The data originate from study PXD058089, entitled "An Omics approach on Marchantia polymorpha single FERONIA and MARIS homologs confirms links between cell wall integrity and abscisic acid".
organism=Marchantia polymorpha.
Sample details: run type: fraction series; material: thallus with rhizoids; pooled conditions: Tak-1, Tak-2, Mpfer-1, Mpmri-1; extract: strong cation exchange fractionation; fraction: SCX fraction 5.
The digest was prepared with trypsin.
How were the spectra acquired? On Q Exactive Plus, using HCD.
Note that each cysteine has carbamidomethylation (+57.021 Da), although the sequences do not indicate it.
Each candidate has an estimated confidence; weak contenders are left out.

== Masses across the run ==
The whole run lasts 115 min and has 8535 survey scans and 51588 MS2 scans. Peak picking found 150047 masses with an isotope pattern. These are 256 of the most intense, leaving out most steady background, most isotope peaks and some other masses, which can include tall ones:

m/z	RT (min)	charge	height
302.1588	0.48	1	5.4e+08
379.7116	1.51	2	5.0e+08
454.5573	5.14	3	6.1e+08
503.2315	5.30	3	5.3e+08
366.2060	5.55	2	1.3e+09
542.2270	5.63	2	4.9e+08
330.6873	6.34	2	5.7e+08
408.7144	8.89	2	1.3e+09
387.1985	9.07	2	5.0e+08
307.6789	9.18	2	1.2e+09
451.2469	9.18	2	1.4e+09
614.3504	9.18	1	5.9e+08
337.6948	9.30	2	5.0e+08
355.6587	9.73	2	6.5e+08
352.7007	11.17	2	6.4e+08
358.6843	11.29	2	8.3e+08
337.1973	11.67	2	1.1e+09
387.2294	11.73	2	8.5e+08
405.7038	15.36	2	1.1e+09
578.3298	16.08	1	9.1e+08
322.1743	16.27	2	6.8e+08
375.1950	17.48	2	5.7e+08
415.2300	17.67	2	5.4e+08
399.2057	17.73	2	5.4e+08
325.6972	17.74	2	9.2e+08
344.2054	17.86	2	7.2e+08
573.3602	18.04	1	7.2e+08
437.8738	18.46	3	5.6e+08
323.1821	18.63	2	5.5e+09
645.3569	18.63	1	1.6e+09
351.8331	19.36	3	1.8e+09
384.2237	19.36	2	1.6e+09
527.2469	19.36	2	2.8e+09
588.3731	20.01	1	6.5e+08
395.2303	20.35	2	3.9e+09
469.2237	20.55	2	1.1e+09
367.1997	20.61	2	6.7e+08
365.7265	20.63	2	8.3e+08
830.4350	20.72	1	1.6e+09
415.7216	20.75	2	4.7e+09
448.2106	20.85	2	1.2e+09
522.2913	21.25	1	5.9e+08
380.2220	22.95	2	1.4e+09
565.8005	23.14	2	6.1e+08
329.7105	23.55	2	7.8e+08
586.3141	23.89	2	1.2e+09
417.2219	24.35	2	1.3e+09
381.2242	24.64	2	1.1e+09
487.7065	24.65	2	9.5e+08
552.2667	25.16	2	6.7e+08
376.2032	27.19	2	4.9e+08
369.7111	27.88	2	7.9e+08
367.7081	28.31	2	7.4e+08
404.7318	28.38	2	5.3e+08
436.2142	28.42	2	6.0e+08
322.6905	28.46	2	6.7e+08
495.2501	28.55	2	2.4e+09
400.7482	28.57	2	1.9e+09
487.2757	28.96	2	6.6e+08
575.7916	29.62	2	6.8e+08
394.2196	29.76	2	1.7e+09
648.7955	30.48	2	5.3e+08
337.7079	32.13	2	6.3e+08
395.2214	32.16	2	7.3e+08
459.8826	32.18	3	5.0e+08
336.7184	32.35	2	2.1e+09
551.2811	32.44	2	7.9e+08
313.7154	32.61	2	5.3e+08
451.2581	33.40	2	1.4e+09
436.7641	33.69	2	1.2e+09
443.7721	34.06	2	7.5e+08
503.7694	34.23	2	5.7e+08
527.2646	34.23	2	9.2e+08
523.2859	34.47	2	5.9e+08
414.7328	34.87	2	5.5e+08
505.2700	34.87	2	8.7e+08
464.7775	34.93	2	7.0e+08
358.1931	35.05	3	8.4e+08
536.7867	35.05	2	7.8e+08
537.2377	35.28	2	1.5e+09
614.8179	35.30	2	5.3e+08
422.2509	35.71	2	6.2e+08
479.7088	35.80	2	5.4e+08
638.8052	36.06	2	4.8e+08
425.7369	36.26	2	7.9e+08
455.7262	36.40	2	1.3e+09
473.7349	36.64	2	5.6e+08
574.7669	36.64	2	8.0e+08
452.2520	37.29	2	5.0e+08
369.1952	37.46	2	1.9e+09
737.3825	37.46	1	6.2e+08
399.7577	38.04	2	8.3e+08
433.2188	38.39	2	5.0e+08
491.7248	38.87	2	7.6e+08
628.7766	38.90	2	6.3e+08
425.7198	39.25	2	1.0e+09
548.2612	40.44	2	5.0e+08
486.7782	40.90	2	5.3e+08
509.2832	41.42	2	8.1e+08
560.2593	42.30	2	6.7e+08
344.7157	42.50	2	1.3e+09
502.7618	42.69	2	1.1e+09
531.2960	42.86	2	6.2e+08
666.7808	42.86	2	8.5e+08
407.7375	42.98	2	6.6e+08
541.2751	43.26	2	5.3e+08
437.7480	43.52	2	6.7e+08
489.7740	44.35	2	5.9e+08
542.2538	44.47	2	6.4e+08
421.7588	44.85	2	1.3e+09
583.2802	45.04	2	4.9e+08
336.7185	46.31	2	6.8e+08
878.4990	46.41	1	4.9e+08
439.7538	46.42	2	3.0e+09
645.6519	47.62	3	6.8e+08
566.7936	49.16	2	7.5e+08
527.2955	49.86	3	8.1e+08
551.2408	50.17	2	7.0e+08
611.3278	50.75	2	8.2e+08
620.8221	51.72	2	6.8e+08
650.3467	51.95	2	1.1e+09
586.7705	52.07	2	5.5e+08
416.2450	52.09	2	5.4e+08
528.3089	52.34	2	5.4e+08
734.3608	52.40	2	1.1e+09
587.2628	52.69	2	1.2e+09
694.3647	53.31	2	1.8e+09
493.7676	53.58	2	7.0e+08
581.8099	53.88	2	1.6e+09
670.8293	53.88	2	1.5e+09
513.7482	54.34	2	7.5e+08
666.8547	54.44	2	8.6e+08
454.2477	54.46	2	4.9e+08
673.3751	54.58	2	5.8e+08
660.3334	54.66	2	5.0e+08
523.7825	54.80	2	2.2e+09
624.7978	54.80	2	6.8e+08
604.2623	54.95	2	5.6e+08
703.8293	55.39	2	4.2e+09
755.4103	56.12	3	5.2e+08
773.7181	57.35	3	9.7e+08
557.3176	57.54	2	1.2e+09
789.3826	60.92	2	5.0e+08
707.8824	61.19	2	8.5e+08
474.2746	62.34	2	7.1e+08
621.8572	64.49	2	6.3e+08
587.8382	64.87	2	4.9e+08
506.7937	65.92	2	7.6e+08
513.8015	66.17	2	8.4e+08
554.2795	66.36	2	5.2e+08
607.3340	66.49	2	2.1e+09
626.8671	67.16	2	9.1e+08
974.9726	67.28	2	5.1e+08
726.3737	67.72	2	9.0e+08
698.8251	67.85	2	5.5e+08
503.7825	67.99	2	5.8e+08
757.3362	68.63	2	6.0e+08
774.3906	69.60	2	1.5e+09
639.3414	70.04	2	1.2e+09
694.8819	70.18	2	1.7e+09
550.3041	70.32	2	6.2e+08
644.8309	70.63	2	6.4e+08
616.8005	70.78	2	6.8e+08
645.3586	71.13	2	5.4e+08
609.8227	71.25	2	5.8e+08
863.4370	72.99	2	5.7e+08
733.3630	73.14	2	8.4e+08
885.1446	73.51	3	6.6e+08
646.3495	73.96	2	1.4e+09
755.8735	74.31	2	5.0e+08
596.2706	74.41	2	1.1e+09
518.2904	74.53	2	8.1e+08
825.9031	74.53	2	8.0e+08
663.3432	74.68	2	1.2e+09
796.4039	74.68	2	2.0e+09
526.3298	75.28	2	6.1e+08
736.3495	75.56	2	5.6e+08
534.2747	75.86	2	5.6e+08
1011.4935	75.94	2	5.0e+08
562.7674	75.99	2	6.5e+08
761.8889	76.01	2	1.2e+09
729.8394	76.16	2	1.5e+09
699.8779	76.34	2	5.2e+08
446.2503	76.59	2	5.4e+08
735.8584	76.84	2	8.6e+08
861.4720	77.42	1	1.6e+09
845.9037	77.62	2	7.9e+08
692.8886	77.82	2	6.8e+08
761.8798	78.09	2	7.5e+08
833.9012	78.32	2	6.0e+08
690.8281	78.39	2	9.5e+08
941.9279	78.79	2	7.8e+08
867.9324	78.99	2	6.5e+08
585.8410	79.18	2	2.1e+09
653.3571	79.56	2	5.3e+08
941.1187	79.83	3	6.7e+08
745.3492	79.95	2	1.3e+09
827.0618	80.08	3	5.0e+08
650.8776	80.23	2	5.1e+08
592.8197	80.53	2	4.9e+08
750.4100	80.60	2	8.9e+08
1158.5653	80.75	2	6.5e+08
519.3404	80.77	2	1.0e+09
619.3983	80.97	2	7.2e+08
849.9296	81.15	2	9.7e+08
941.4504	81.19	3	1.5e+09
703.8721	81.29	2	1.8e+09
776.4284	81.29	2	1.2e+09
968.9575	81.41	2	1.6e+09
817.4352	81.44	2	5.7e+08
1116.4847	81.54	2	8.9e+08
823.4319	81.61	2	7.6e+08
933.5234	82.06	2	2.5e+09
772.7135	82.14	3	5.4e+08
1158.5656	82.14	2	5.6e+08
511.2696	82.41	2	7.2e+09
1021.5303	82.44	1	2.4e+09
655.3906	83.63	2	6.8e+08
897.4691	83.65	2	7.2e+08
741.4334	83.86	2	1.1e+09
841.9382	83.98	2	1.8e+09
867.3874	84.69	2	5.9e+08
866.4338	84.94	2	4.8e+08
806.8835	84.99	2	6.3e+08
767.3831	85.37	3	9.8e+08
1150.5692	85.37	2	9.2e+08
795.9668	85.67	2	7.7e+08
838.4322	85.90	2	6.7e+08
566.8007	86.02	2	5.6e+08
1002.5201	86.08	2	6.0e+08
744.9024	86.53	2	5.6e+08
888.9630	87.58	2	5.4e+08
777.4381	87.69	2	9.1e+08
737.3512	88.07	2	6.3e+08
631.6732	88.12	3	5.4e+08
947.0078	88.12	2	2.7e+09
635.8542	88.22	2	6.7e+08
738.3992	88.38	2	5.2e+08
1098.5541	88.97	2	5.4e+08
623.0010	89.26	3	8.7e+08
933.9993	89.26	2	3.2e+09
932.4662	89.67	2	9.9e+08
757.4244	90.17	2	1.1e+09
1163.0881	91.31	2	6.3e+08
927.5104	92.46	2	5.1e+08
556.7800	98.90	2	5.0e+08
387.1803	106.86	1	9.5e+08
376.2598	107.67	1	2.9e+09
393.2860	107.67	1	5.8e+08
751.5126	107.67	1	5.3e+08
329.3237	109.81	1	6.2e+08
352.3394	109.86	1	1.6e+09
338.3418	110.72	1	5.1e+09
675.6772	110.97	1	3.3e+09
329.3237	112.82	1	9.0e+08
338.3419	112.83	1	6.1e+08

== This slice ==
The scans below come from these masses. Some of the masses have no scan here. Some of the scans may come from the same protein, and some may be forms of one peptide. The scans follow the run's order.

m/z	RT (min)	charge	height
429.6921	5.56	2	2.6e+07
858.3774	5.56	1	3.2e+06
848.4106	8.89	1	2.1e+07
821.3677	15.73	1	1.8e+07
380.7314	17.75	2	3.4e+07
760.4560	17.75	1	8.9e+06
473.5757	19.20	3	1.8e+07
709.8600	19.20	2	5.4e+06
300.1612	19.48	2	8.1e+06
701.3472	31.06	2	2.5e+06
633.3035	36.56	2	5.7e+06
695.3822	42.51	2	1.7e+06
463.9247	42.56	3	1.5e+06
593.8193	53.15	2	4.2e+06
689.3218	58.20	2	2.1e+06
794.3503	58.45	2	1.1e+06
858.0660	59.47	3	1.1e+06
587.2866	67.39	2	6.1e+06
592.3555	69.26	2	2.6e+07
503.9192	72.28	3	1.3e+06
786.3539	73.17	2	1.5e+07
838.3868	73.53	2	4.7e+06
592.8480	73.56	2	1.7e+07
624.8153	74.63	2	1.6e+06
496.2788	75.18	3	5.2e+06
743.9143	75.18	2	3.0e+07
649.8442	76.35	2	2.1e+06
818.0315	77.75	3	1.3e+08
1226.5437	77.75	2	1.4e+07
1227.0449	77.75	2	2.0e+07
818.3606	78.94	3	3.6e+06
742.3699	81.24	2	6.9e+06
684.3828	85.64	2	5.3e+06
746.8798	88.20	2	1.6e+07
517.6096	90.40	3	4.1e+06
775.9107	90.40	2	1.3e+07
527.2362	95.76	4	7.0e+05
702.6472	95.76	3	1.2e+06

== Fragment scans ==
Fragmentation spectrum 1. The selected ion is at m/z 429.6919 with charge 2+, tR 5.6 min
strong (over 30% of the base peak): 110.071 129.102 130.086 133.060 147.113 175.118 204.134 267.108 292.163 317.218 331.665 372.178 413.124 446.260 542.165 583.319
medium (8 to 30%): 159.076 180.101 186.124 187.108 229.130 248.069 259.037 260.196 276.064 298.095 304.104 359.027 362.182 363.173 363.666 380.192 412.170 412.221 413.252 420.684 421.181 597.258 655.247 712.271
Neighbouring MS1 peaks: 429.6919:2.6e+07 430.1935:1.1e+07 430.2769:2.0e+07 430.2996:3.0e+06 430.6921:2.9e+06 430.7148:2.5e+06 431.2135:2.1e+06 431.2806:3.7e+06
Peptide matches:
1. DCHELGK: near certain, 99%
Protein: Uncharacterized protein (AXG93_4324s1140, A0A176VZV9)
Peak annotations: imm(H) 110.071; y1-H2O 129.102; y1-NH3 130.086; y1 147.113; y2-H2O 186.124; y2-NH3 187.108; y2 204.134; a2 248.069; int HE 267.108; b2 276.064; y5++ 292.163; int CH 298.095; y3 317.218; int HEL-H2O 362.182; y6-H2O++ 363.173; y6-NH3++ 363.666; y6++ 372.178; int HEL 380.192; b3 413.124; p-H2O++ 420.684; p-NH3++ 421.181; y4 446.260; b4 542.165; y5 583.319; b5 655.247; b6 712.271

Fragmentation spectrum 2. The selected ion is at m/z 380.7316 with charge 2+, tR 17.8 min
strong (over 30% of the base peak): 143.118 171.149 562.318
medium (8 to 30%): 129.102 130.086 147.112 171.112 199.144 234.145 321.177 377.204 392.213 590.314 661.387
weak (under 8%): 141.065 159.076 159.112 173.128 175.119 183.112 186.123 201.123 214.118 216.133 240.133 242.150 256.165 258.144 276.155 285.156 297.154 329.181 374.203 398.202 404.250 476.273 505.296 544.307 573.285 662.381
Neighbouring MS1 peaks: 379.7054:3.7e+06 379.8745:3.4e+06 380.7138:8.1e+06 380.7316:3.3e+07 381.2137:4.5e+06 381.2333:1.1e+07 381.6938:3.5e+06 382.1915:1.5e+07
Peptide matches:
1. VVGIASSK: near certain, 99%
Protein: Homoserine dehydrogenase (Mp_6g10010, A0AAF6BQF7)
Peak annotations: y1-H2O 129.102; y1-NH3 130.086; int AS-H2O 141.065; int GI-CO 143.118; y1 147.112; int AS 159.076; int GI 171.112; a2 171.149; b2 199.144; y2-H2O 216.133; y2 234.145; int GIA 242.150; b3 256.165; y3 321.177; int GIAS 329.181; y4-H2O 374.203; y4 392.213; y5 505.296; y6-H2O 544.307; y6 562.318; y7 661.387

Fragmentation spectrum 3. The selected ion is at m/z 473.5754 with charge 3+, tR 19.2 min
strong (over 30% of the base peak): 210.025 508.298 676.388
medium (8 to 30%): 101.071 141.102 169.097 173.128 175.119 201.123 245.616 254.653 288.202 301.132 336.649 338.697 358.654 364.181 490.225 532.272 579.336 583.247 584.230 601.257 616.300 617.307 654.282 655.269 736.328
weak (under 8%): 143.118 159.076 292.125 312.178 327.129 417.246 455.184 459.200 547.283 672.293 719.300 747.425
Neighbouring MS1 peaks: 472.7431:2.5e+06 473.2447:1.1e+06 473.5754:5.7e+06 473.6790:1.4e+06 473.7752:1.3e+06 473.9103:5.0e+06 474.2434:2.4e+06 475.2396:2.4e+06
Peptide matches:
1. QDTQQAAPAPVHR: near certain, 99%
Protein: Activator of Hsp90 ATPase AHSA1-like N-terminal domain-containing protein (Mp_7g04270, A0AAF6BW11)
Peak annotations: a1 101.071; int AP-CO 141.102; int AP 169.097; y1 175.119; y4++ 254.653; y2 312.178; b3-H2O 327.129; y6++ 338.697; b4-H2O 455.184; y4 508.298; y5 579.336; b5-H2O 583.247; b5-NH3 584.230; b5 601.257; b6-H2O 654.282; b6-NH3 655.269; b6 672.293; y6 676.388; y7 747.425

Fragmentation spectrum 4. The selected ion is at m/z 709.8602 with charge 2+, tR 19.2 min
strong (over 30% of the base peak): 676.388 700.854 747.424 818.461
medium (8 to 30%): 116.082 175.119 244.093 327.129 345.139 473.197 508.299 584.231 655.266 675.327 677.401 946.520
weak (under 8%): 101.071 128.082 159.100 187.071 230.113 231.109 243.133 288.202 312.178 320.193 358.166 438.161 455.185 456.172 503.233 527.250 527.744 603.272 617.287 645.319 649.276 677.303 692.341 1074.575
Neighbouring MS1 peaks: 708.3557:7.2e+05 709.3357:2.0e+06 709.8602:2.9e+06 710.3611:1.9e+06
Same neutral mass as scan 3, at another charge and at about the same time. Shared peaks include scan 3's y1, y2, y4, y6 and y7.
Peptide matches:
1. QDTQQAAPAPVHR: near certain, 99%
Protein: Activator of Hsp90 ATPase AHSA1-like N-terminal domain-containing protein (Mp_7g04270, A0AAF6BW11)
Peak annotations: a1 101.071; y1 175.119; int TQ 230.113; b2 244.093; y2 312.178; b3-H2O 327.129; b3 345.139; b4-H2O 455.185; b4-NH3 456.172; b4 473.197; y4 508.299; b5-NH3 584.231; b6-NH3 655.266; y6 676.388; p-H2O++ 700.854; y7 747.424; y8 818.461; y9 946.520; y10 1074.575

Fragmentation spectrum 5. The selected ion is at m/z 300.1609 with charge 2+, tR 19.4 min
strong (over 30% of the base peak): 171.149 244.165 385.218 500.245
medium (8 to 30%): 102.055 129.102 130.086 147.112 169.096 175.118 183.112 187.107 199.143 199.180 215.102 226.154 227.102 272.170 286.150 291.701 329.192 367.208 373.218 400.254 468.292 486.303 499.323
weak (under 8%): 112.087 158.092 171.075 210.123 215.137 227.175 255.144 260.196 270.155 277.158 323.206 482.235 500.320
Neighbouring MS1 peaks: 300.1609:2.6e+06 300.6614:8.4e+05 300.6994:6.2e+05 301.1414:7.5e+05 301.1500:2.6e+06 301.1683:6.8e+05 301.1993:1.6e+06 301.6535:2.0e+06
Peptide matches: unassigned

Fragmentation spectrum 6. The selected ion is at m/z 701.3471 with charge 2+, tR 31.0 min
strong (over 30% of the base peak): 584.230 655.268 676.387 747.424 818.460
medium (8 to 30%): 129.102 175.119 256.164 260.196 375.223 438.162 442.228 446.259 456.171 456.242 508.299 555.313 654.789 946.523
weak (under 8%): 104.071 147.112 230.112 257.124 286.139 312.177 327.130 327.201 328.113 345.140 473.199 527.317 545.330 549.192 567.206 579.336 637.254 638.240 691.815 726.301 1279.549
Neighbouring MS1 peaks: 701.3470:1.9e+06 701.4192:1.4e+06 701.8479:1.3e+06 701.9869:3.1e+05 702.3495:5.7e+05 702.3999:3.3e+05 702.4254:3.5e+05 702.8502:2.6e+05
Relative to scan 3, this peptide measures about 17.02 Da lighter. The peaks in common include that scan's y1, y2, y4, y5, y6 and y7. Moved by the same mass: that scan's b5 to 584.230, b6 to 655.268.
Peptide matches:
1. (pyro)-QDTQQAAPAPVHR: near certain, 99%
Protein: Activator of Hsp90 ATPase AHSA1-like N-terminal domain-containing protein (Mp_7g04270, A0AAF6BW11)
Peak annotations: y1 175.119; int TQ 230.112; int QQ 257.124; y2 312.177; int DTQ-H2O 327.130; b3 328.113; int DTQ 345.140; b4-H2O 438.162; b4 456.171; int DTQQ 473.199; y4 508.299; b5-NH3 567.206; y5 579.336; b5 584.230; b6-H2O 637.254; b6-NH3 638.240; b6 655.268; y6 676.387; b7 726.301; y7 747.424; y8 818.460; y9 946.523

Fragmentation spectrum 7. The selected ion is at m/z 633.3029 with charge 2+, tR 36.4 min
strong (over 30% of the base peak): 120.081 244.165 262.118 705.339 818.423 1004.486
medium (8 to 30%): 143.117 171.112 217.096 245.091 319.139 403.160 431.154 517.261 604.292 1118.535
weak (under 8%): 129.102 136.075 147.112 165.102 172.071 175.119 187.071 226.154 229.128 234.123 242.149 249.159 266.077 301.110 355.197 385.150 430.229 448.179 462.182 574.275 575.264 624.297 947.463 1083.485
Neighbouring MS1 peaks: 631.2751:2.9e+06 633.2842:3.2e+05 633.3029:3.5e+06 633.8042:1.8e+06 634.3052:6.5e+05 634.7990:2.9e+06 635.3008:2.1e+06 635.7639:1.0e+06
Peptide matches:
1. FNGEITSSGEPK: near certain, 99%
Protein: Activator of Hsp90 ATPase AHSA1-like N-terminal domain-containing protein (Mp_7g04270, A0AAF6BW11)
Peak annotations: imm(F) 120.081; y1-H2O 129.102; y1 147.112; int NG 172.071; int GE 187.071; y2-H2O 226.154; a2 234.123; y2 244.165; b2-NH3 245.091; b2 262.118; b3 319.139; y3-H2O 355.197; y4 430.229; b4-NH3 431.154; b4 448.179; y5 517.261; y6 604.292; p-H2O++ 624.297; y7 705.339; y8 818.423; y9 947.463; y10 1004.486; y11 1118.535

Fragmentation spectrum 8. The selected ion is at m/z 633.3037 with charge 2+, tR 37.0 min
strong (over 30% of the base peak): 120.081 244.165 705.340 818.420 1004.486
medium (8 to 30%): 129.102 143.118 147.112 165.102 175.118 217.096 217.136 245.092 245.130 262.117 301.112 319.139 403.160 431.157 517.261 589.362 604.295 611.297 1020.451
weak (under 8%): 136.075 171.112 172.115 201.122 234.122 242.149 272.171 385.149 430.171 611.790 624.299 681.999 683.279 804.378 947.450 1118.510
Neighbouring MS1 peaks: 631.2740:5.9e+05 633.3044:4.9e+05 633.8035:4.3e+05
The same precursor as scan 7. The peaks in common include that scan's b3, y1, y2, y5, y6, y7, y8 and y10.
Peptide matches:
1. FNGEITSSGEPK: near certain, 99%
Protein: Activator of Hsp90 ATPase AHSA1-like N-terminal domain-containing protein (Mp_7g04270, A0AAF6BW11)
Peak annotations: imm(F) 120.081; y1-H2O 129.102; y1 147.112; a2 234.122; y2 244.165; b2-NH3 245.092; b2 262.117; int NGE 301.112; b3 319.139; b4-H2O 430.171; b4-NH3 431.157; y5 517.261; y6 604.295; p-H2O++ 624.299; y7 705.340; y8 818.420; y10 1004.486

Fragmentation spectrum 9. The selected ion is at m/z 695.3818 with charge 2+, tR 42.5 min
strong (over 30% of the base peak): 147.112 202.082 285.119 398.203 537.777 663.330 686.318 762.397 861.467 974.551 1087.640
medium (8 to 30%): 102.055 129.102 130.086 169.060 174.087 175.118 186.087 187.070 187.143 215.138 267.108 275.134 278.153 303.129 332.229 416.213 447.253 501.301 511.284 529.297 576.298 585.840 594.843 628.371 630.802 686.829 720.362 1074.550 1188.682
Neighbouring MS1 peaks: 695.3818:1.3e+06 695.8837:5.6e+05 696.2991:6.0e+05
Peptide matches:
1. NSTLLVVSEDGKK: near certain, 99%
Protein: HTH La-type RNA-binding domain-containing protein (Mp_4g22960, A0AAF6BCT5)
Peak annotations: imm(E) 102.055; y1-H2O 129.102; y1-NH3 130.086; y1 147.112; a2 174.087; int TL-CO 187.143; b2 202.082; int TL 215.138; a3 275.134; b3-H2O 285.119; b3 303.129; y3 332.229; b4-H2O 398.203; b4 416.213; y4 447.253; a5 501.301; b5-H2O 511.284; b5 529.297; y5 576.298; y11-H2O++ 585.840; y11++ 594.843; b6 628.371; y6 663.330; y7 762.397; y8 861.467; y9 974.551; y10 1087.640; y11 1188.682

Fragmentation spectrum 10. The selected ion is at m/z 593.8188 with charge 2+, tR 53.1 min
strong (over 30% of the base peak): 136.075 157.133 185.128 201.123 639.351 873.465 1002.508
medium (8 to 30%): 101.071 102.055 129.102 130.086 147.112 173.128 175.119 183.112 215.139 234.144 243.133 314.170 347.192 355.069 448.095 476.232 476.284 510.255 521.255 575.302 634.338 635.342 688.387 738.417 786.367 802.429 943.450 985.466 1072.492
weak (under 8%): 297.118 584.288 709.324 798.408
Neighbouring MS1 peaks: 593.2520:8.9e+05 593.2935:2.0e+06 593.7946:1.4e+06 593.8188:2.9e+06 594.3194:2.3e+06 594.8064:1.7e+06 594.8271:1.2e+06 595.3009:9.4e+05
Peptide matches:
1. ALEANLVEAEK: near certain, 99%
Protein: Uncharacterized protein (Mp_3g25330, A0AAF6B4M8)
Peak annotations: imm(E) 102.055; y1-H2O 129.102; y1-NH3 130.086; y1 147.112; a2 157.133; b2 185.128; int LE-CO 215.139; int LE 243.133; b3 314.170; y3 347.192; y4 476.232; y5 575.302; y6 688.387; y7 802.429; y8 873.465; y9 1002.508
Likely also present: ISAQFEYAEK, 2+, precursor 593.29. Ions: b2 201.123; y4 510.255; y6 786.367; y8 985.466; y9 1072.492

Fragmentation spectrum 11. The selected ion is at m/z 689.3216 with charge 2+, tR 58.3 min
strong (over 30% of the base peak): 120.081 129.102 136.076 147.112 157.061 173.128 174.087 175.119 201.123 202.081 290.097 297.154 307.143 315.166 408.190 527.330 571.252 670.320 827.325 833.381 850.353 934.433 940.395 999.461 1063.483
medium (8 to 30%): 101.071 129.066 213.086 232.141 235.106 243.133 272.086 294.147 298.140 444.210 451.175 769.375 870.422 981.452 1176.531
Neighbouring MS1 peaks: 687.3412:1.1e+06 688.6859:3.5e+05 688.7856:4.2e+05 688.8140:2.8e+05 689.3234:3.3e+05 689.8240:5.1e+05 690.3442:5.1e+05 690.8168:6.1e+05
Peptide matches:
1. NSLETYVYNM(ox)K: near certain, 99%
Protein: Uncharacterized protein (AXG93_4324s1140, A0A176VZV9)
Peak annotations: y1-H2O 129.102; imm(Y) 136.076; y1 147.112; int SL-CO 173.128; a2 174.087; int SL 201.123; b2 202.081; int LE 243.133; y2 294.147; b3-H2O 297.154; b3-NH3 298.140; b3 315.166; y3 408.190; b4 444.210; y4 571.252; y5 670.320; y6 833.381; y7 934.433; y8 1063.483

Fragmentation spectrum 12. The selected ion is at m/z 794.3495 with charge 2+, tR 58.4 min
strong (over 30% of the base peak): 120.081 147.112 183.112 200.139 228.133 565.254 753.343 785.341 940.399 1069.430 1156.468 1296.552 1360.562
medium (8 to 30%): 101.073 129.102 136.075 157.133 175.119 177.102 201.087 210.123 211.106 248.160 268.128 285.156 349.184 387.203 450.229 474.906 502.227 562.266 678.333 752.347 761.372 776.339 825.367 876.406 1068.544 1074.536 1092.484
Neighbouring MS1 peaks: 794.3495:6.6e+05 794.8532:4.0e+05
Peptide matches:
1. QVGFSEDM(ox)LDTSSR: near certain, 99%
Protein: tRNA/rRNA methyltransferase SpoU type domain-containing protein (Mp_5g00030, A0AAF6BD98)
Peak annotations: a1 101.073; imm(F) 120.081; y1 175.119; a2 200.139; b2-H2O 210.123; b2-NH3 211.106; b2 228.133; b3-NH3 268.128; b3 285.156; y3 349.184; y4 450.229; b5-NH3 502.227; y5 565.254; y6 678.333; y7-CH4SO 761.372; p-H2O++ 785.341; y7 825.367; y8-CH4SO 876.406; y8 940.399; y9 1069.430; y10 1156.468; y12 1360.562

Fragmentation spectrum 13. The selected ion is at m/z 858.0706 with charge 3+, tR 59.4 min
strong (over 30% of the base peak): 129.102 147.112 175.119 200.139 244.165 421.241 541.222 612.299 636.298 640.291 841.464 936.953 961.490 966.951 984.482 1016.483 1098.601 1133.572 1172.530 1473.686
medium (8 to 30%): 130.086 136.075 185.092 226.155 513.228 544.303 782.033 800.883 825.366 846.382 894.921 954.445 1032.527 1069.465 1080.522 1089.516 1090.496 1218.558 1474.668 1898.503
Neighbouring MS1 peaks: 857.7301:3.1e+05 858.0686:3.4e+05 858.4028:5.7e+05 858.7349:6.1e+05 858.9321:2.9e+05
Peptide matches:
1. APDEGAVGSSTPTIAEATASAHQTM(ox)R: very likely, 90%
Protein: Mitochondrial carrier protein (Mp_1g24790, A0AAF6ATZ6)
Peak annotations: y1 175.119; a6 513.228; b6 541.222; a7 612.299; y12-H2O++ 636.298; b7 640.291; y15++ 800.883; y7 846.382; y17++ 894.921; y19++ 966.951; y20-CH4SO++ 984.482; y20++ 1016.483; b12 1069.465; y22++ 1080.522; y10 1089.516; y11 1218.558

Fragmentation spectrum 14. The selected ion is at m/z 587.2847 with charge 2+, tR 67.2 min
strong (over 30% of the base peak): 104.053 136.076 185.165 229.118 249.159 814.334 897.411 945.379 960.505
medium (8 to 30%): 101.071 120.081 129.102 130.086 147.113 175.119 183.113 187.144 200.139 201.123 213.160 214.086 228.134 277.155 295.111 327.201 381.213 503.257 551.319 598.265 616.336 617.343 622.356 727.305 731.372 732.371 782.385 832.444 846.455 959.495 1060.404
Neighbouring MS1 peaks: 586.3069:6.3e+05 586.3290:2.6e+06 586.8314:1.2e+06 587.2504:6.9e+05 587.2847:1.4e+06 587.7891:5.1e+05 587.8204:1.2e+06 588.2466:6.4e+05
Peptide matches:
1. YIDCAGLSFK: near certain, 99%
Protein: glutamate--cysteine ligase (AXG93_285s1330, A0A176VUC1)
Peak annotations: imm(F) 120.081; y1-H2O 129.102; y1-NH3 130.086; imm(Y) 136.076; y1 147.113; a2 249.159; b2 277.155; y3 381.213; y5 551.319; y6 622.356; y7 782.385; y8 897.411

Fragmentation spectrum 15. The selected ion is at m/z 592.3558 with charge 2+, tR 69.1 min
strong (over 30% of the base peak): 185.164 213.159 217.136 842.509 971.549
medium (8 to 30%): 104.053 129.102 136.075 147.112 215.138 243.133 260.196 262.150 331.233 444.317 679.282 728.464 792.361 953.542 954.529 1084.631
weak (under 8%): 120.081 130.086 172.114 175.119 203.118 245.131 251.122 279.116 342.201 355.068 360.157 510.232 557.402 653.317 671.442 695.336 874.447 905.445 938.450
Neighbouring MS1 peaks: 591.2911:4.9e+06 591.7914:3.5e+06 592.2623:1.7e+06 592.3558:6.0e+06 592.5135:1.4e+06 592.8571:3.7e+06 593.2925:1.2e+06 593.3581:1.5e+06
Peptide matches:
1. VLENGNIIALK: near certain, 99%
Protein: glutamate--cysteine ligase (AXG93_285s1330, A0A176VUC1)
Peak annotations: y1-H2O 129.102; y1-NH3 130.086; y1 147.112; a2 185.164; b2 213.159; int LE-CO 215.138; int LE 243.133; y2 260.196; y3 331.233; b3 342.201; y4 444.317; y5 557.402; y6 671.442; y7 728.464; y8 842.509; y9-H2O 953.542; y9-NH3 954.529; y9 971.549; y10 1084.631

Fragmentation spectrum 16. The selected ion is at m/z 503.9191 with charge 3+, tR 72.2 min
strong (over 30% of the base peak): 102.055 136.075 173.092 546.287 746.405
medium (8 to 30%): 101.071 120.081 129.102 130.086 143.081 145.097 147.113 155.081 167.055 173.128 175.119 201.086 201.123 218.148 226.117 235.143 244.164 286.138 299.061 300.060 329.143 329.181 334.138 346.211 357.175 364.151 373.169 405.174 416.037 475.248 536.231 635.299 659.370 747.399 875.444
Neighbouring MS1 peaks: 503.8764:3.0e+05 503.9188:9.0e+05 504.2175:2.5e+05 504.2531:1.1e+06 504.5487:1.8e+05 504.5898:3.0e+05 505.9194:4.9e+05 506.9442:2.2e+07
Peptide matches:
1. ATAEYVESLAEQAK: near certain, 99%
Protein: Uncharacterized protein (Mp_3g25330, A0AAF6B4M8)
Peak annotations: imm(Q) 101.071; imm(E) 102.055; y1-H2O 129.102; y1-NH3 130.086; imm(Y) 136.075; a2 145.097; y1 147.113; b2-H2O 155.081; b2 173.092; int AE 201.086; y2-NH3 201.123; y2 218.148; b3-H2O 226.117; int AEQ 329.143; y3-NH3 329.181; y3 346.211; int AEY 364.151; b4 373.169; y4 475.248; b5 536.231; y5 546.287; b6 635.299; y6 659.370; y7 746.405; y8 875.444

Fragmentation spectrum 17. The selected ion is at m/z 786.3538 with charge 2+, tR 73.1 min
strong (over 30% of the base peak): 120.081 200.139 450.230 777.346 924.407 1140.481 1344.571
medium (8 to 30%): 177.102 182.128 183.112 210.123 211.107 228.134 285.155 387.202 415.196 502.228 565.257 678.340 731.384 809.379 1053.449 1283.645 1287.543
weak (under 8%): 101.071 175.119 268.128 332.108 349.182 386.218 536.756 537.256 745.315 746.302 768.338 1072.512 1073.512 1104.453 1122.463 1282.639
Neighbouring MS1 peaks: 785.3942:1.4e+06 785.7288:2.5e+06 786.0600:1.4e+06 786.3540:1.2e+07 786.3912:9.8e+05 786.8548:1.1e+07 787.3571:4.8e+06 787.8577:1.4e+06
Against scan 12, the neutral mass is about 15.99 Da lighter. Recurring here: scan 12's b2, b3, y1, y3, y4, y5 and y6. Moved by the same mass: that scan's y7 to 809.379, y8 to 924.407, y9 to 1053.449, y10 to 1140.481, y12 to 1344.571.
Peptide matches:
1. QVGFSEDMLDTSSR: near certain, 99%
Protein: tRNA/rRNA methyltransferase SpoU type domain-containing protein (Mp_5g00030, A0AAF6BD98)
Peak annotations: a1 101.071; imm(F) 120.081; y1 175.119; a2 200.139; b2-H2O 210.123; b2-NH3 211.107; b2 228.134; b3-NH3 268.128; b3 285.155; int SED 332.108; y3 349.182; b4-NH3 415.196; y4 450.230; b5-NH3 502.228; y5 565.257; y6 678.340; b7-H2O 745.315; b7-NH3 746.302; p-H2O++ 777.346; y7 809.379; y8 924.407; y9 1053.449; y10 1140.481; y11 1287.543; y12 1344.571

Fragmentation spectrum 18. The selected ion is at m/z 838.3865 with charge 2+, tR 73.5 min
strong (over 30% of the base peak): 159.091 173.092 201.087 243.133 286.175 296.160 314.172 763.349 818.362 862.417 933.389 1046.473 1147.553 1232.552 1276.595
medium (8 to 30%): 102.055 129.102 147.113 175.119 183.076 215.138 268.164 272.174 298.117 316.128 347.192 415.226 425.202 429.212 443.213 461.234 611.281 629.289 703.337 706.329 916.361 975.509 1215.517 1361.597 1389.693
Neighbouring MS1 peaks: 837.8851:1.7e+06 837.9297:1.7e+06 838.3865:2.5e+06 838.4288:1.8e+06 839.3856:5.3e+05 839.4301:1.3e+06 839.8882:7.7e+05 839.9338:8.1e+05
Peptide matches:
1. EALEWLDDNQNAEK isolated at M+1: near certain, 99%
Protein: Uncharacterized protein (AXG93_4324s1140, A0A176VZV9)
Peak annotations: a1 102.055; y1-H2O 129.102; y1 147.113; imm(W) 159.091; a2 173.092; b2-H2O 183.076; b2 201.087; int LE-CO 215.138; int LE 243.133; a3 286.175; b3-H2O 296.160; int EW-H2O 298.117; b3 314.172; int EW 316.128; y3 347.192; b4-H2O 425.202; int LEW 429.212; b4 443.213; y4 461.234; b5-H2O 611.281; b5 629.289; y6 703.337; y7 818.362; y8-NH3 916.361; y8 933.389; y9 1046.473; y10-NH3 1215.517; y10 1232.552; y11 1361.597

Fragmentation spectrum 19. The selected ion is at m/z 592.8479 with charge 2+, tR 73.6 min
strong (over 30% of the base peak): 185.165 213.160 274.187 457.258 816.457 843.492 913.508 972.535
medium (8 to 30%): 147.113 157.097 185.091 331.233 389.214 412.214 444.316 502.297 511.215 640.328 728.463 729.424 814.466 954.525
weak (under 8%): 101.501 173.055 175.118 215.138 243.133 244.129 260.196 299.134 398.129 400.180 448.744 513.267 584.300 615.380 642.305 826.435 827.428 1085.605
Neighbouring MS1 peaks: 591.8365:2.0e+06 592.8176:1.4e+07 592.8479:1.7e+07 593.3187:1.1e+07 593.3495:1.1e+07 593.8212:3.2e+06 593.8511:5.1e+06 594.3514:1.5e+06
Compared with scan 15, the neutral mass is about 0.98 Da heavier. The peaks in common include that scan's b2, y1, y2, y3, y4 and y7. Moved by the same mass: that scan's y8 to 843.492, y9 to 972.535, y10 to 1085.605.
Peptide matches:
1. VLEN(deam)GNIIALK: near certain, 98%
Protein: glutamate--cysteine ligase (AXG93_285s1330, A0A176VUC1)
Peak annotations: y1 147.113; int N(deam)G 173.055; a2 185.165; b2 213.160; int LE-CO 215.138; int LE 243.133; y2 260.196; y3 331.233; int N(deam)GNI 400.180; y4 444.316; y7 728.463; y8 843.492; y9-H2O 954.525; y9 972.535; y10 1085.605

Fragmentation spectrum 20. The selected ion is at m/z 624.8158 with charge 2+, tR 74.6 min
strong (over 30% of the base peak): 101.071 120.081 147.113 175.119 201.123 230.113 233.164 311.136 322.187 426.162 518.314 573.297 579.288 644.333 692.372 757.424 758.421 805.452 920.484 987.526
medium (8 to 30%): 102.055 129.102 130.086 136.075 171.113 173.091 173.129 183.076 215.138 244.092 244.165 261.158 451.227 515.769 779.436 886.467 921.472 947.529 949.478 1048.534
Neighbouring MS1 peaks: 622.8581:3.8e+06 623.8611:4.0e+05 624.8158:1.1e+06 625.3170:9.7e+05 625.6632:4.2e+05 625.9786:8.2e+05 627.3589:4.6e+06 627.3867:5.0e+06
Peptide matches:
1. EAQDLIQEFR: near certain, 99%
Protein: RBR-type E3 ubiquitin transferase (Mp_5g23860, A0AAF6BLL9)
Peak annotations: imm(Q) 101.071; a1 102.055; imm(F) 120.081; a2 173.091; y1 175.119; b2-H2O 183.076; int QD 244.092; b3-H2O 311.136; y2 322.187; b4-H2O 426.162; y3 451.227; y8-H2O++ 515.769; y4 579.288; y5 692.372; y6 805.452; y7 920.484; y8 1048.534

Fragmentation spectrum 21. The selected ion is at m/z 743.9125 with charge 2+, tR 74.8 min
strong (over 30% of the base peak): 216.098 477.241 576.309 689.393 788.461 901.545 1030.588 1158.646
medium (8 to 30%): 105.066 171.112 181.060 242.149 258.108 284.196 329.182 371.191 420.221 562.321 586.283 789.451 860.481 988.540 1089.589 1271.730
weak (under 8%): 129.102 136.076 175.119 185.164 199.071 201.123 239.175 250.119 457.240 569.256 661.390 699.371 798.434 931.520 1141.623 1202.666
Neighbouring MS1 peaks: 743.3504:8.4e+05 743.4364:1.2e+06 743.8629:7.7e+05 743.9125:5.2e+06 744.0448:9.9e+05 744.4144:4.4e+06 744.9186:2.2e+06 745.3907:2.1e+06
Peptide matches:
1. SQIQEIVLVGGSTR: near certain, 99%
Protein: Uncharacterized protein (AXG93_4324s1140, A0A176VZV9)
Peak annotations: y1 175.119; b2-NH3 199.071; b2 216.098; int QI 242.149; int QE 258.108; b3 329.182; int IQE 371.191; y4 420.221; b4 457.240; y5 477.241; b5-NH3 569.256; y6 576.309; b5 586.283; y7 689.393; b6 699.371; y8 788.461; b7 798.434; y9 901.545; y10 1030.588; y11-NH3 1141.623; y11 1158.646; y12 1271.730

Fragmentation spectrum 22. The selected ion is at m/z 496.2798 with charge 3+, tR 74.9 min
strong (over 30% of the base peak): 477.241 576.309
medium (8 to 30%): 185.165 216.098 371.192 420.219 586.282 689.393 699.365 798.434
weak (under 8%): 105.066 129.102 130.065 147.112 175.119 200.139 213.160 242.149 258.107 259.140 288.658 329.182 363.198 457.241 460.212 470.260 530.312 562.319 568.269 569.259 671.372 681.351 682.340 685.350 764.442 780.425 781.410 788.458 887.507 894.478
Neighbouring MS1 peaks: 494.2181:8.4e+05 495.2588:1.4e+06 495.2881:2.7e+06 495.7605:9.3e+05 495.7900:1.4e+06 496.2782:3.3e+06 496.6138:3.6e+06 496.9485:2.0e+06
Same neutral mass as scan 21, at another charge and at about the same time. Shared peaks include scan 21's b6, b7, y1, y4, y5, y6, y7 and y8.
Peptide matches:
1. SQIQEIVLVGGSTR: near certain, 99%
Protein: Uncharacterized protein (AXG93_4324s1140, A0A176VZV9)
Peak annotations: y1 175.119; int IV-CO 185.165; int IV 213.160; b2 216.098; int QI 242.149; int QE 258.107; y2-NH3 259.140; y6++ 288.658; b3 329.182; y3 363.198; int IQE 371.192; y4 420.219; b4 457.241; y5-NH3 460.212; int QEIV 470.260; y5 477.241; b5-H2O 568.269; b5-NH3 569.259; y6 576.309; b5 586.282; a6 671.372; b6-H2O 681.351; b6-NH3 682.340; y7 689.393; b6 699.365; b7-H2O 780.425; b7-NH3 781.410; y8 788.458; b7 798.434

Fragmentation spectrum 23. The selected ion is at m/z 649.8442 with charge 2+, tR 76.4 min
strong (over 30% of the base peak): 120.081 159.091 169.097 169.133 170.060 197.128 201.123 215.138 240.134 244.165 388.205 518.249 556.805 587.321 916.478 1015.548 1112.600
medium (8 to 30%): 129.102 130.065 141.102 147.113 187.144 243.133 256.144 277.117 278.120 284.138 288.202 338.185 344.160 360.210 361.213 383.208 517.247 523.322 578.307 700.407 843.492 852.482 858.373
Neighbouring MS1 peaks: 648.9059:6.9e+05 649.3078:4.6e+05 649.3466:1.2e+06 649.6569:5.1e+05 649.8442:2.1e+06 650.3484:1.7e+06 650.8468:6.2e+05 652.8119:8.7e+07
Peptide matches:
1. WPVSEIPVM(ox)PK: near certain, 99%
Protein: glutamate--cysteine ligase (AXG93_285s1330, A0A176VUC1)
Peak annotations: y1-H2O 129.102; y1 147.113; imm(W) 159.091; y2 244.165; a2 256.144; b2 284.138; b3 383.208; y5-CH4SO 523.322; y10++ 556.805; y5 587.321; y6 700.407; y8-CH4SO 852.482; y8 916.478; y9 1015.548; y10 1112.600

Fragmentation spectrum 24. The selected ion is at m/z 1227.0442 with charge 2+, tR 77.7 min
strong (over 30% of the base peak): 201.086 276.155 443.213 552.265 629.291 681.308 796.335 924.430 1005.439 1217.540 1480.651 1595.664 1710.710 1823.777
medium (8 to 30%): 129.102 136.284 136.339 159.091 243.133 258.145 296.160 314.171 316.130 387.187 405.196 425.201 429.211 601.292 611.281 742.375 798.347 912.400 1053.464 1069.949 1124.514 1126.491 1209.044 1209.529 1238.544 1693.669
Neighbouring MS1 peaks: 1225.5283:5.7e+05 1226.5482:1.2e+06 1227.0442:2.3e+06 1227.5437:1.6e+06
Peptide matches:
1. EALEWLDDNQNAEKDEFEEK isolated at M+1: near certain, 99%
Protein: Uncharacterized protein (AXG93_4324s1140, A0A176VZV9)
Peak annotations: y1-H2O 129.102; imm(W) 159.091; b2 201.086; int LE 243.133; y2-H2O 258.145; y2 276.155; b3-H2O 296.160; b3 314.171; int EW 316.130; y3-H2O 387.187; y3 405.196; b4-H2O 425.201; int LEW 429.211; b4 443.213; y4 552.265; a5 601.292; b5-H2O 611.281; b5 629.291; y5 681.308; b6 742.375; y6 796.335; y13++ 798.347; y15++ 912.400; y7 924.430; y16++ 1005.439; y8 1053.464; y17++ 1069.949; y9 1124.514; y18++ 1126.491; p-H2O++ 1217.540; y10 1238.544; y12 1480.651; y13 1595.664; y14-NH3 1693.669; y14 1710.710; y15 1823.777

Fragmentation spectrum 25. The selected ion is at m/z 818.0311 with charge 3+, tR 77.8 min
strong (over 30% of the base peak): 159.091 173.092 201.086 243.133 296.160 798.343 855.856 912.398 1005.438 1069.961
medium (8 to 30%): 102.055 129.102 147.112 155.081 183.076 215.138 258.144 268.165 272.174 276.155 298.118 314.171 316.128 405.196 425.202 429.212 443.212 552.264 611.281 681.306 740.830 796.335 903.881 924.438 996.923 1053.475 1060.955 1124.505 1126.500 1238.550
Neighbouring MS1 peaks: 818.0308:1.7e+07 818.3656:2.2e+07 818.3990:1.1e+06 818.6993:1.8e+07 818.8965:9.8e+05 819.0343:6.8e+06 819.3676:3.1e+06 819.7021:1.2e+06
Peptide matches:
1. EALEWLDDNQNAEKDEFEEK: near certain, 99%
Protein: Uncharacterized protein (AXG93_4324s1140, A0A176VZV9)
Peak annotations: a1 102.055; y1-H2O 129.102; y1 147.112; imm(W) 159.091; a2 173.092; b2-H2O 183.076; b2 201.086; int LE-CO 215.138; int LE 243.133; y2-H2O 258.144; y2 276.155; b3-H2O 296.160; int EW-H2O 298.118; b3 314.171; int EW 316.128; y3 405.196; b4-H2O 425.202; int LEW 429.212; b4 443.212; y4 552.264; b5-H2O 611.281; y5 681.306; y12++ 740.830; y6 796.335; y13++ 798.343; y14++ 855.856; y15-NH3++ 903.881; y15++ 912.398; y16-NH3++ 996.923; y16++ 1005.438; y8 1053.475; y17-H2O++ 1060.955; y17++ 1069.961; y9 1124.505; y18++ 1126.500; y10 1238.550

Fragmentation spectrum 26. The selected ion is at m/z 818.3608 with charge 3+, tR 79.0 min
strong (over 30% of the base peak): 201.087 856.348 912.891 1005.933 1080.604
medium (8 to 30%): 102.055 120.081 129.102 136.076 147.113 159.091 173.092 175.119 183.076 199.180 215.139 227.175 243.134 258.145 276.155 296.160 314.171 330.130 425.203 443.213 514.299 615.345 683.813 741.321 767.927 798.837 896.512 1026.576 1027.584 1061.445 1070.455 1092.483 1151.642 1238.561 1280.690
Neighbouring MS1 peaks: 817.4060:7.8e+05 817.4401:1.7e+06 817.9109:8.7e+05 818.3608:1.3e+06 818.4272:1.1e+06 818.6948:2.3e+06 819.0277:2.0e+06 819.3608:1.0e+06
Relative to scan 25, the neutral mass is about 0.99 Da heavier. Shared peaks include that scan's b2, b3, b4, y1, y2 and y10. Shifted by that mass, divided by the ion's charge: that scan's y12++ to 741.321, y13++ to 798.837, y14++ to 856.348, y15++ to 912.891, y16++ to 1005.933.
Peptide matches:
1. EALEWLDDN(deam)QNAEKDEFEEK: very likely, 90%
2. EALEWLDDNQ(deam)NAEKDEFEEK: long shot, 5%
The site of the modification is ambiguous.
Protein: Uncharacterized protein (AXG93_4324s1140, A0A176VZV9)
Peak annotations (best match): a1 102.055; imm(F) 120.081; y1-H2O 129.102; y1 147.113; imm(W) 159.091; a2 173.092; b2-H2O 183.076; b2 201.087; int LE-CO 215.139; int LE 243.134; y2-H2O 258.145; y2 276.155; b3-H2O 296.160; b3 314.171; b4-H2O 425.203; b4 443.213; y11++ 683.813; y12++ 741.321; y13++ 798.837; y14++ 856.348; y15++ 912.891; y16++ 1005.933; y17-H2O++ 1061.445; y17++ 1070.455; y10 1238.561

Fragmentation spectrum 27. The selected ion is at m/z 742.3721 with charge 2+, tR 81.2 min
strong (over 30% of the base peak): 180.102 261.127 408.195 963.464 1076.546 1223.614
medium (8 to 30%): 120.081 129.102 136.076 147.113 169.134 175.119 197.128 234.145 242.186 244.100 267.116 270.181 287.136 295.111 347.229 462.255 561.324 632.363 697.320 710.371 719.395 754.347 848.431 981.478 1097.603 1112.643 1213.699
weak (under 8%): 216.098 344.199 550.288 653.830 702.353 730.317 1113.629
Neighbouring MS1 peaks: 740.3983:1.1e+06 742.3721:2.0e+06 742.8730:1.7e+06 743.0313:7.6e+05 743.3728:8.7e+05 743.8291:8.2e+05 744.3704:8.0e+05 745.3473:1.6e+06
Peptide matches:
1. IM(ox)FLDESAVDLSK: near certain, 99%
Protein: Homoserine dehydrogenase (Mp_6g10010, A0AAF6BQF7)
Peak annotations: imm(F) 120.081; y1-H2O 129.102; y1 147.113; b2-CH4SO 197.128; y2 234.145; b2 261.127; int M(ox)F-CO 267.116; int M(ox)F 295.111; b3-CH4SO 344.199; y3 347.229; b3 408.195; y4 462.255; y5 561.324; y6 632.363; p-CH4SO++ 710.371; y7 719.395; y8 848.431; y9 963.464; y10 1076.546; y11 1223.614

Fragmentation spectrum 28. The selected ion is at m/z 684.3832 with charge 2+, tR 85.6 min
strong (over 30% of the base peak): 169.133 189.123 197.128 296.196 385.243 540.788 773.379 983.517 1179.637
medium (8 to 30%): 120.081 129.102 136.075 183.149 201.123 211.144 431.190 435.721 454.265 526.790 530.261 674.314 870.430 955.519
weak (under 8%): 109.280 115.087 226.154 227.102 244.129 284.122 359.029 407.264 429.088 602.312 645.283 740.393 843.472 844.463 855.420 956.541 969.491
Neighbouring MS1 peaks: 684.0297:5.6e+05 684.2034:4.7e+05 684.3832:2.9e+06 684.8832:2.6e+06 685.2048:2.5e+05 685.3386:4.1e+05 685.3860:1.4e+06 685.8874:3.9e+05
Peptide matches:
1. KDPEGFVPIPVVA: near certain, 99%
Protein: HTH La-type RNA-binding domain-containing protein (Mp_4g22960, A0AAF6BCT5)
Peak annotations: imm(F) 120.081; int VP-CO 169.133; int PI-CO 183.149; y2 189.123; int VP 197.128; int PI 211.144; b2-NH3 227.102; b2 244.129; int PEG 284.122; int PVV 296.196; y4 385.243; int VPIP 407.264; int PEGF 431.190; b8++ 435.721; int PEGFV 530.261; b10++ 540.788; b6 674.314; b7 773.379; b8 870.430; a9 955.519; b9 983.517; b11 1179.637

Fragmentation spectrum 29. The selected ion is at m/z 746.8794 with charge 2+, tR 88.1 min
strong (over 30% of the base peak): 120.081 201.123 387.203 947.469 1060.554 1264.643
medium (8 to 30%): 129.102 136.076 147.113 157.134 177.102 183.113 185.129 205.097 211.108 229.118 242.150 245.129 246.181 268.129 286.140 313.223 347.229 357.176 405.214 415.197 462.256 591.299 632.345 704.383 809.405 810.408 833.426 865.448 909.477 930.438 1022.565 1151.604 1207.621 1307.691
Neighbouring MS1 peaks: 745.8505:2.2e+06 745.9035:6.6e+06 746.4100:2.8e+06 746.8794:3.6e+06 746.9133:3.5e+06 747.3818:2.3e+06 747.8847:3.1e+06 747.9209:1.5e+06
Peptide matches:
1. EVGFLNELEDTVK: near certain, 99%
Protein: glutamate--cysteine ligase (AXG93_285s1330, A0A176VUC1)
Peak annotations: imm(F) 120.081; y1-H2O 129.102; y1 147.113; int GF-CO 177.102; a2 201.123; int GF 205.097; b2-H2O 211.108; b2 229.118; y2 246.181; b3-H2O 268.129; b3 286.140; y3 347.229; int LNE 357.176; b4-H2O 415.197; y4 462.256; y5 591.299; y6 704.383; y7 833.426; y8-NH3 930.438; y8 947.469; y9 1060.554; y10 1207.621; y11 1264.643

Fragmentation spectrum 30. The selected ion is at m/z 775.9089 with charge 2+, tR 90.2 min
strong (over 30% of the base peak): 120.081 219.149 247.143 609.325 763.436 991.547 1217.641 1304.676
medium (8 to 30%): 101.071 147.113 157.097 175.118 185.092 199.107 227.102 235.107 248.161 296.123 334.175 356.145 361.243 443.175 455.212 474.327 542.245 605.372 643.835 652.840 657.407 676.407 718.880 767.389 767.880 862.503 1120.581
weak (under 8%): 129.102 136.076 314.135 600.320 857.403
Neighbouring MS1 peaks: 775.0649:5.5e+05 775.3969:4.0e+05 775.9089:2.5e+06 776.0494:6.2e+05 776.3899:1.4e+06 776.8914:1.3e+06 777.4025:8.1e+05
Peptide matches:
1. VFSPEEVSAMILTK: near certain, 99%
Protein: Uncharacterized protein (AXG93_4324s1140, A0A176VZV9)
Peak annotations: imm(F) 120.081; y1-H2O 129.102; y1 147.113; int SP-CO 157.097; int SP 185.092; int PE-CO 199.107; a2 219.149; int PE 227.102; int FS 235.107; b2 247.143; y2 248.161; int SPE-H2O 296.123; int SPE 314.135; b3 334.175; int PEE 356.145; y3 361.243; int SPEE 443.175; int PEEV 455.212; y4 474.327; int PEEVS 542.245; y11-H2O++ 600.320; y5 605.372; y11++ 609.325; y12-H2O++ 643.835; y12++ 652.840; y6 676.407; y7 763.436; p-NH3++ 767.389; b8-H2O 857.403; y8 862.503; y9 991.547; y10 1120.581; y11 1217.641; y12 1304.676

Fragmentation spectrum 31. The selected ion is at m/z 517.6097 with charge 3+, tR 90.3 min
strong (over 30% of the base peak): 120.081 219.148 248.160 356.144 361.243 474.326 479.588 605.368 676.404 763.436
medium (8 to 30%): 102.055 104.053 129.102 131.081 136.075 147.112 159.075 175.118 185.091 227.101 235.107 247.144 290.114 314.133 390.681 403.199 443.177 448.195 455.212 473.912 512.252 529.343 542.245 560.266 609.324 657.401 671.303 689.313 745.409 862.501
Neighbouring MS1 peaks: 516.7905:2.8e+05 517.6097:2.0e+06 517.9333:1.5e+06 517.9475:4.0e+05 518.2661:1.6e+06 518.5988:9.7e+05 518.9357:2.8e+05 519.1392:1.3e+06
Same neutral mass as scan 30, at another charge and at about the same time. The peaks in common include scan 30's y2, y3, y4, y5, y6, y7, y8 and y11++.
Peptide matches:
1. VFSPEEVSAMILTK: near certain, 99%
Protein: Uncharacterized protein (AXG93_4324s1140, A0A176VZV9)
Peak annotations: imm(E) 102.055; imm(M) 104.053; imm(F) 120.081; y1-H2O 129.102; int SA-CO 131.081; y1 147.112; int SA 159.075; int SP 185.091; a2 219.148; int PE 227.101; int FS 235.107; b2 247.144; y2 248.160; int SAM 290.114; int SPE 314.133; int PEE 356.144; y3 361.243; int SAMI 403.199; int SPEE 443.177; int PEEV 455.212; y4 474.326; int PEEVS 542.245; b5 560.266; y5 605.368; y11++ 609.324; b6-H2O 671.303; y6 676.404; b6 689.313; y7 763.436; y8 862.501

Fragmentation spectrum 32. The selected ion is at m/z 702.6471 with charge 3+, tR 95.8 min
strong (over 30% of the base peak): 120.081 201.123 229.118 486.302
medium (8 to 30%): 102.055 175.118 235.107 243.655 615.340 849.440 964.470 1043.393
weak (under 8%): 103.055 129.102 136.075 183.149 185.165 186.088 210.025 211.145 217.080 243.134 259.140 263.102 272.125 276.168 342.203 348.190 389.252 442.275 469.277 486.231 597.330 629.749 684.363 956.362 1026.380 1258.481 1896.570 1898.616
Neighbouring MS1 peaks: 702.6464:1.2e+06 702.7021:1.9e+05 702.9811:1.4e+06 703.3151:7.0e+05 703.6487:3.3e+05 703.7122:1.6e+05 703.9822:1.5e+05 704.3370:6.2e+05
Peptide matches:
1. VEIESLFDGVDFSEPLTR + an iron(III) ion in place of three protons (+52.911 Da) (site open): very likely, 90%
Protein: Uncharacterized protein (AXG93_4324s1140, A0A176VZV9)
Peak annotations: imm(E) 102.055; imm(F) 120.081; y1 175.118; int PL-CO 183.149; a2 201.123; int PL 211.145; int SE 217.080; b2 229.118; int FS 235.107; int EI 243.134; y4++ 243.655; y2-NH3 259.140; int FD 263.102; int DGV 272.125; y2 276.168; b3 342.203; int SLF 348.190; y3 389.252; y4-NH3 469.277; y4 486.302; y5-H2O 597.330; y5 615.340; y6-H2O 684.363; y7 849.440; y8 964.470; b9 1043.393

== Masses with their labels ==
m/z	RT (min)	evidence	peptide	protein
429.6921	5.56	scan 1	DCHELGK	Uncharacterized protein (A0A176VZV9)
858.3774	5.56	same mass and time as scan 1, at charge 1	DCHELGK	Uncharacterized protein (A0A176VZV9)
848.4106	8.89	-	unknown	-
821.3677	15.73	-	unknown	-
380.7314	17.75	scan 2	VVGIASSK	Homoserine dehydrogenase (A0AAF6BQF7)
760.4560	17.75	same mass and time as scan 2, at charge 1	VVGIASSK	Homoserine dehydrogenase (A0AAF6BQF7)
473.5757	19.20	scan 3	QDTQQAAPAPVHR	Activator of Hsp90 ATPase AHSA1-like N-terminal domain-containing protein (A0AAF6BW11)
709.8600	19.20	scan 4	QDTQQAAPAPVHR	Activator of Hsp90 ATPase AHSA1-like N-terminal domain-containing protein (A0AAF6BW11)
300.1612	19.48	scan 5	unknown	-
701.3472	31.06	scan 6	(pyro)-QDTQQAAPAPVHR	Activator of Hsp90 ATPase AHSA1-like N-terminal domain-containing protein (A0AAF6BW11)
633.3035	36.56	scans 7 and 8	FNGEITSSGEPK	Activator of Hsp90 ATPase AHSA1-like N-terminal domain-containing protein (A0AAF6BW11)
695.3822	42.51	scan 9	NSTLLVVSEDGKK	HTH La-type RNA-binding domain-containing protein (A0AAF6BCT5)
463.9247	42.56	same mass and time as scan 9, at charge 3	NSTLLVVSEDGKK	HTH La-type RNA-binding domain-containing protein (A0AAF6BCT5)
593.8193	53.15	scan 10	ALEANLVEAEK	Uncharacterized protein (A0AAF6B4M8)
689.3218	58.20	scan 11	NSLETYVYNM(ox)K	Uncharacterized protein (A0A176VZV9)
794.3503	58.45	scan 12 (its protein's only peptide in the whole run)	QVGFSEDM(ox)LDTSSR	tRNA/rRNA methyltransferase SpoU type domain-containing protein (A0AAF6BD98) (rests on one peptide)
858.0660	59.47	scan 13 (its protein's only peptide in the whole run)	APDEGAVGSSTPTIAEATASAHQTM(ox)R	Mitochondrial carrier protein (A0AAF6ATZ6) (rests on one peptide)
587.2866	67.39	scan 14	YIDCAGLSFK	glutamate--cysteine ligase (A0A176VUC1)
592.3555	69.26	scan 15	VLENGNIIALK	glutamate--cysteine ligase (A0A176VUC1)
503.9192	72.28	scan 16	ATAEYVESLAEQAK	Uncharacterized protein (A0AAF6B4M8)
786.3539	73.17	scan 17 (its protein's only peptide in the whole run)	QVGFSEDMLDTSSR	tRNA/rRNA methyltransferase SpoU type domain-containing protein (A0AAF6BD98) (rests on one peptide)
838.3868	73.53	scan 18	EALEWLDDNQNAEK isolated at M+1	Uncharacterized protein (A0A176VZV9)
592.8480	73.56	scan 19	VLEN(deam)GNIIALK	glutamate--cysteine ligase (A0A176VUC1)
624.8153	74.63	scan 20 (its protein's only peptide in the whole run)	EAQDLIQEFR	RBR-type E3 ubiquitin transferase (A0AAF6BLL9) (rests on one peptide)
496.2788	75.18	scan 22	SQIQEIVLVGGSTR	Uncharacterized protein (A0A176VZV9)
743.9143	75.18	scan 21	SQIQEIVLVGGSTR	Uncharacterized protein (A0A176VZV9)
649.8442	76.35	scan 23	WPVSEIPVM(ox)PK	glutamate--cysteine ligase (A0A176VUC1)
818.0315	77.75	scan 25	EALEWLDDNQNAEKDEFEEK	Uncharacterized protein (A0A176VZV9)
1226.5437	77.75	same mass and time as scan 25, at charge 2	EALEWLDDNQNAEKDEFEEK	Uncharacterized protein (A0A176VZV9)
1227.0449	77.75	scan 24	EALEWLDDNQNAEKDEFEEK isolated at M+1	Uncharacterized protein (A0A176VZV9)
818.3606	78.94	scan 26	EALEWLDDN(deam)QNAEKDEFEEK (site uncertain)	Uncharacterized protein (A0A176VZV9)
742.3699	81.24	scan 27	IM(ox)FLDESAVDLSK	Homoserine dehydrogenase (A0AAF6BQF7)
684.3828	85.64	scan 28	KDPEGFVPIPVVA	HTH La-type RNA-binding domain-containing protein (A0AAF6BCT5)
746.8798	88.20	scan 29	EVGFLNELEDTVK	glutamate--cysteine ligase (A0A176VUC1)
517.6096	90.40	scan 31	VFSPEEVSAMILTK	Uncharacterized protein (A0A176VZV9)
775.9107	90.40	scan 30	VFSPEEVSAMILTK	Uncharacterized protein (A0A176VZV9)
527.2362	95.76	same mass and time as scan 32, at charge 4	VEIESLFDGVDFSEPLTR + an iron(III) ion in place of three protons (+52.911 Da) (site open)	Uncharacterized protein (A0A176VZV9)
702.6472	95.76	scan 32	VEIESLFDGVDFSEPLTR with an iron(III) ion in place of three protons (+52.911 Da); the site is not settled	Uncharacterized protein (A0A176VZV9)

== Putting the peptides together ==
- Scans 1, 11, 18, 21, 22, 24, 25, 26, 30, 31 and 32: 7 peptides of Uncharacterized protein (AXG93_4324s1140, A0A176VZV9). These scans cover residues 140-153, 308-325, 355-368, 478-484, 566-576 and 603-622 of its 659 residues.
- Scans 2 and 27: 2 peptides of Homoserine dehydrogenase (Mp_6g10010, A0AAF6BQF7). These scans cover residues 44-64 of its 368 residues.
- Scans 3, 4, 6, 7 and 8: 2 peptides of Activator of Hsp90 ATPase AHSA1-like N-terminal domain-containing protein (Mp_7g04270, A0AAF6BW11). These scans cover residues 16-28 and 119-130 of its 194 residues.
- Scans 9 and 28: 2 peptides of HTH La-type RNA-binding domain-containing protein (Mp_4g22960, A0AAF6BCT5). These scans cover residues 228-240 and 261-273 of its 531 residues.
- Scans 10 and 16: 2 peptides of Uncharacterized protein (Mp_3g25330, A0AAF6B4M8). These scans cover residues 67-91 of its 146 residues.
- Scans 14, 15, 19, 23 and 29: 4 peptides of glutamate--cysteine ligase (AXG93_285s1330, A0A176VUC1). These scans cover residues 159-169, 227-237, 357-366 and 491-503 of its 533 residues.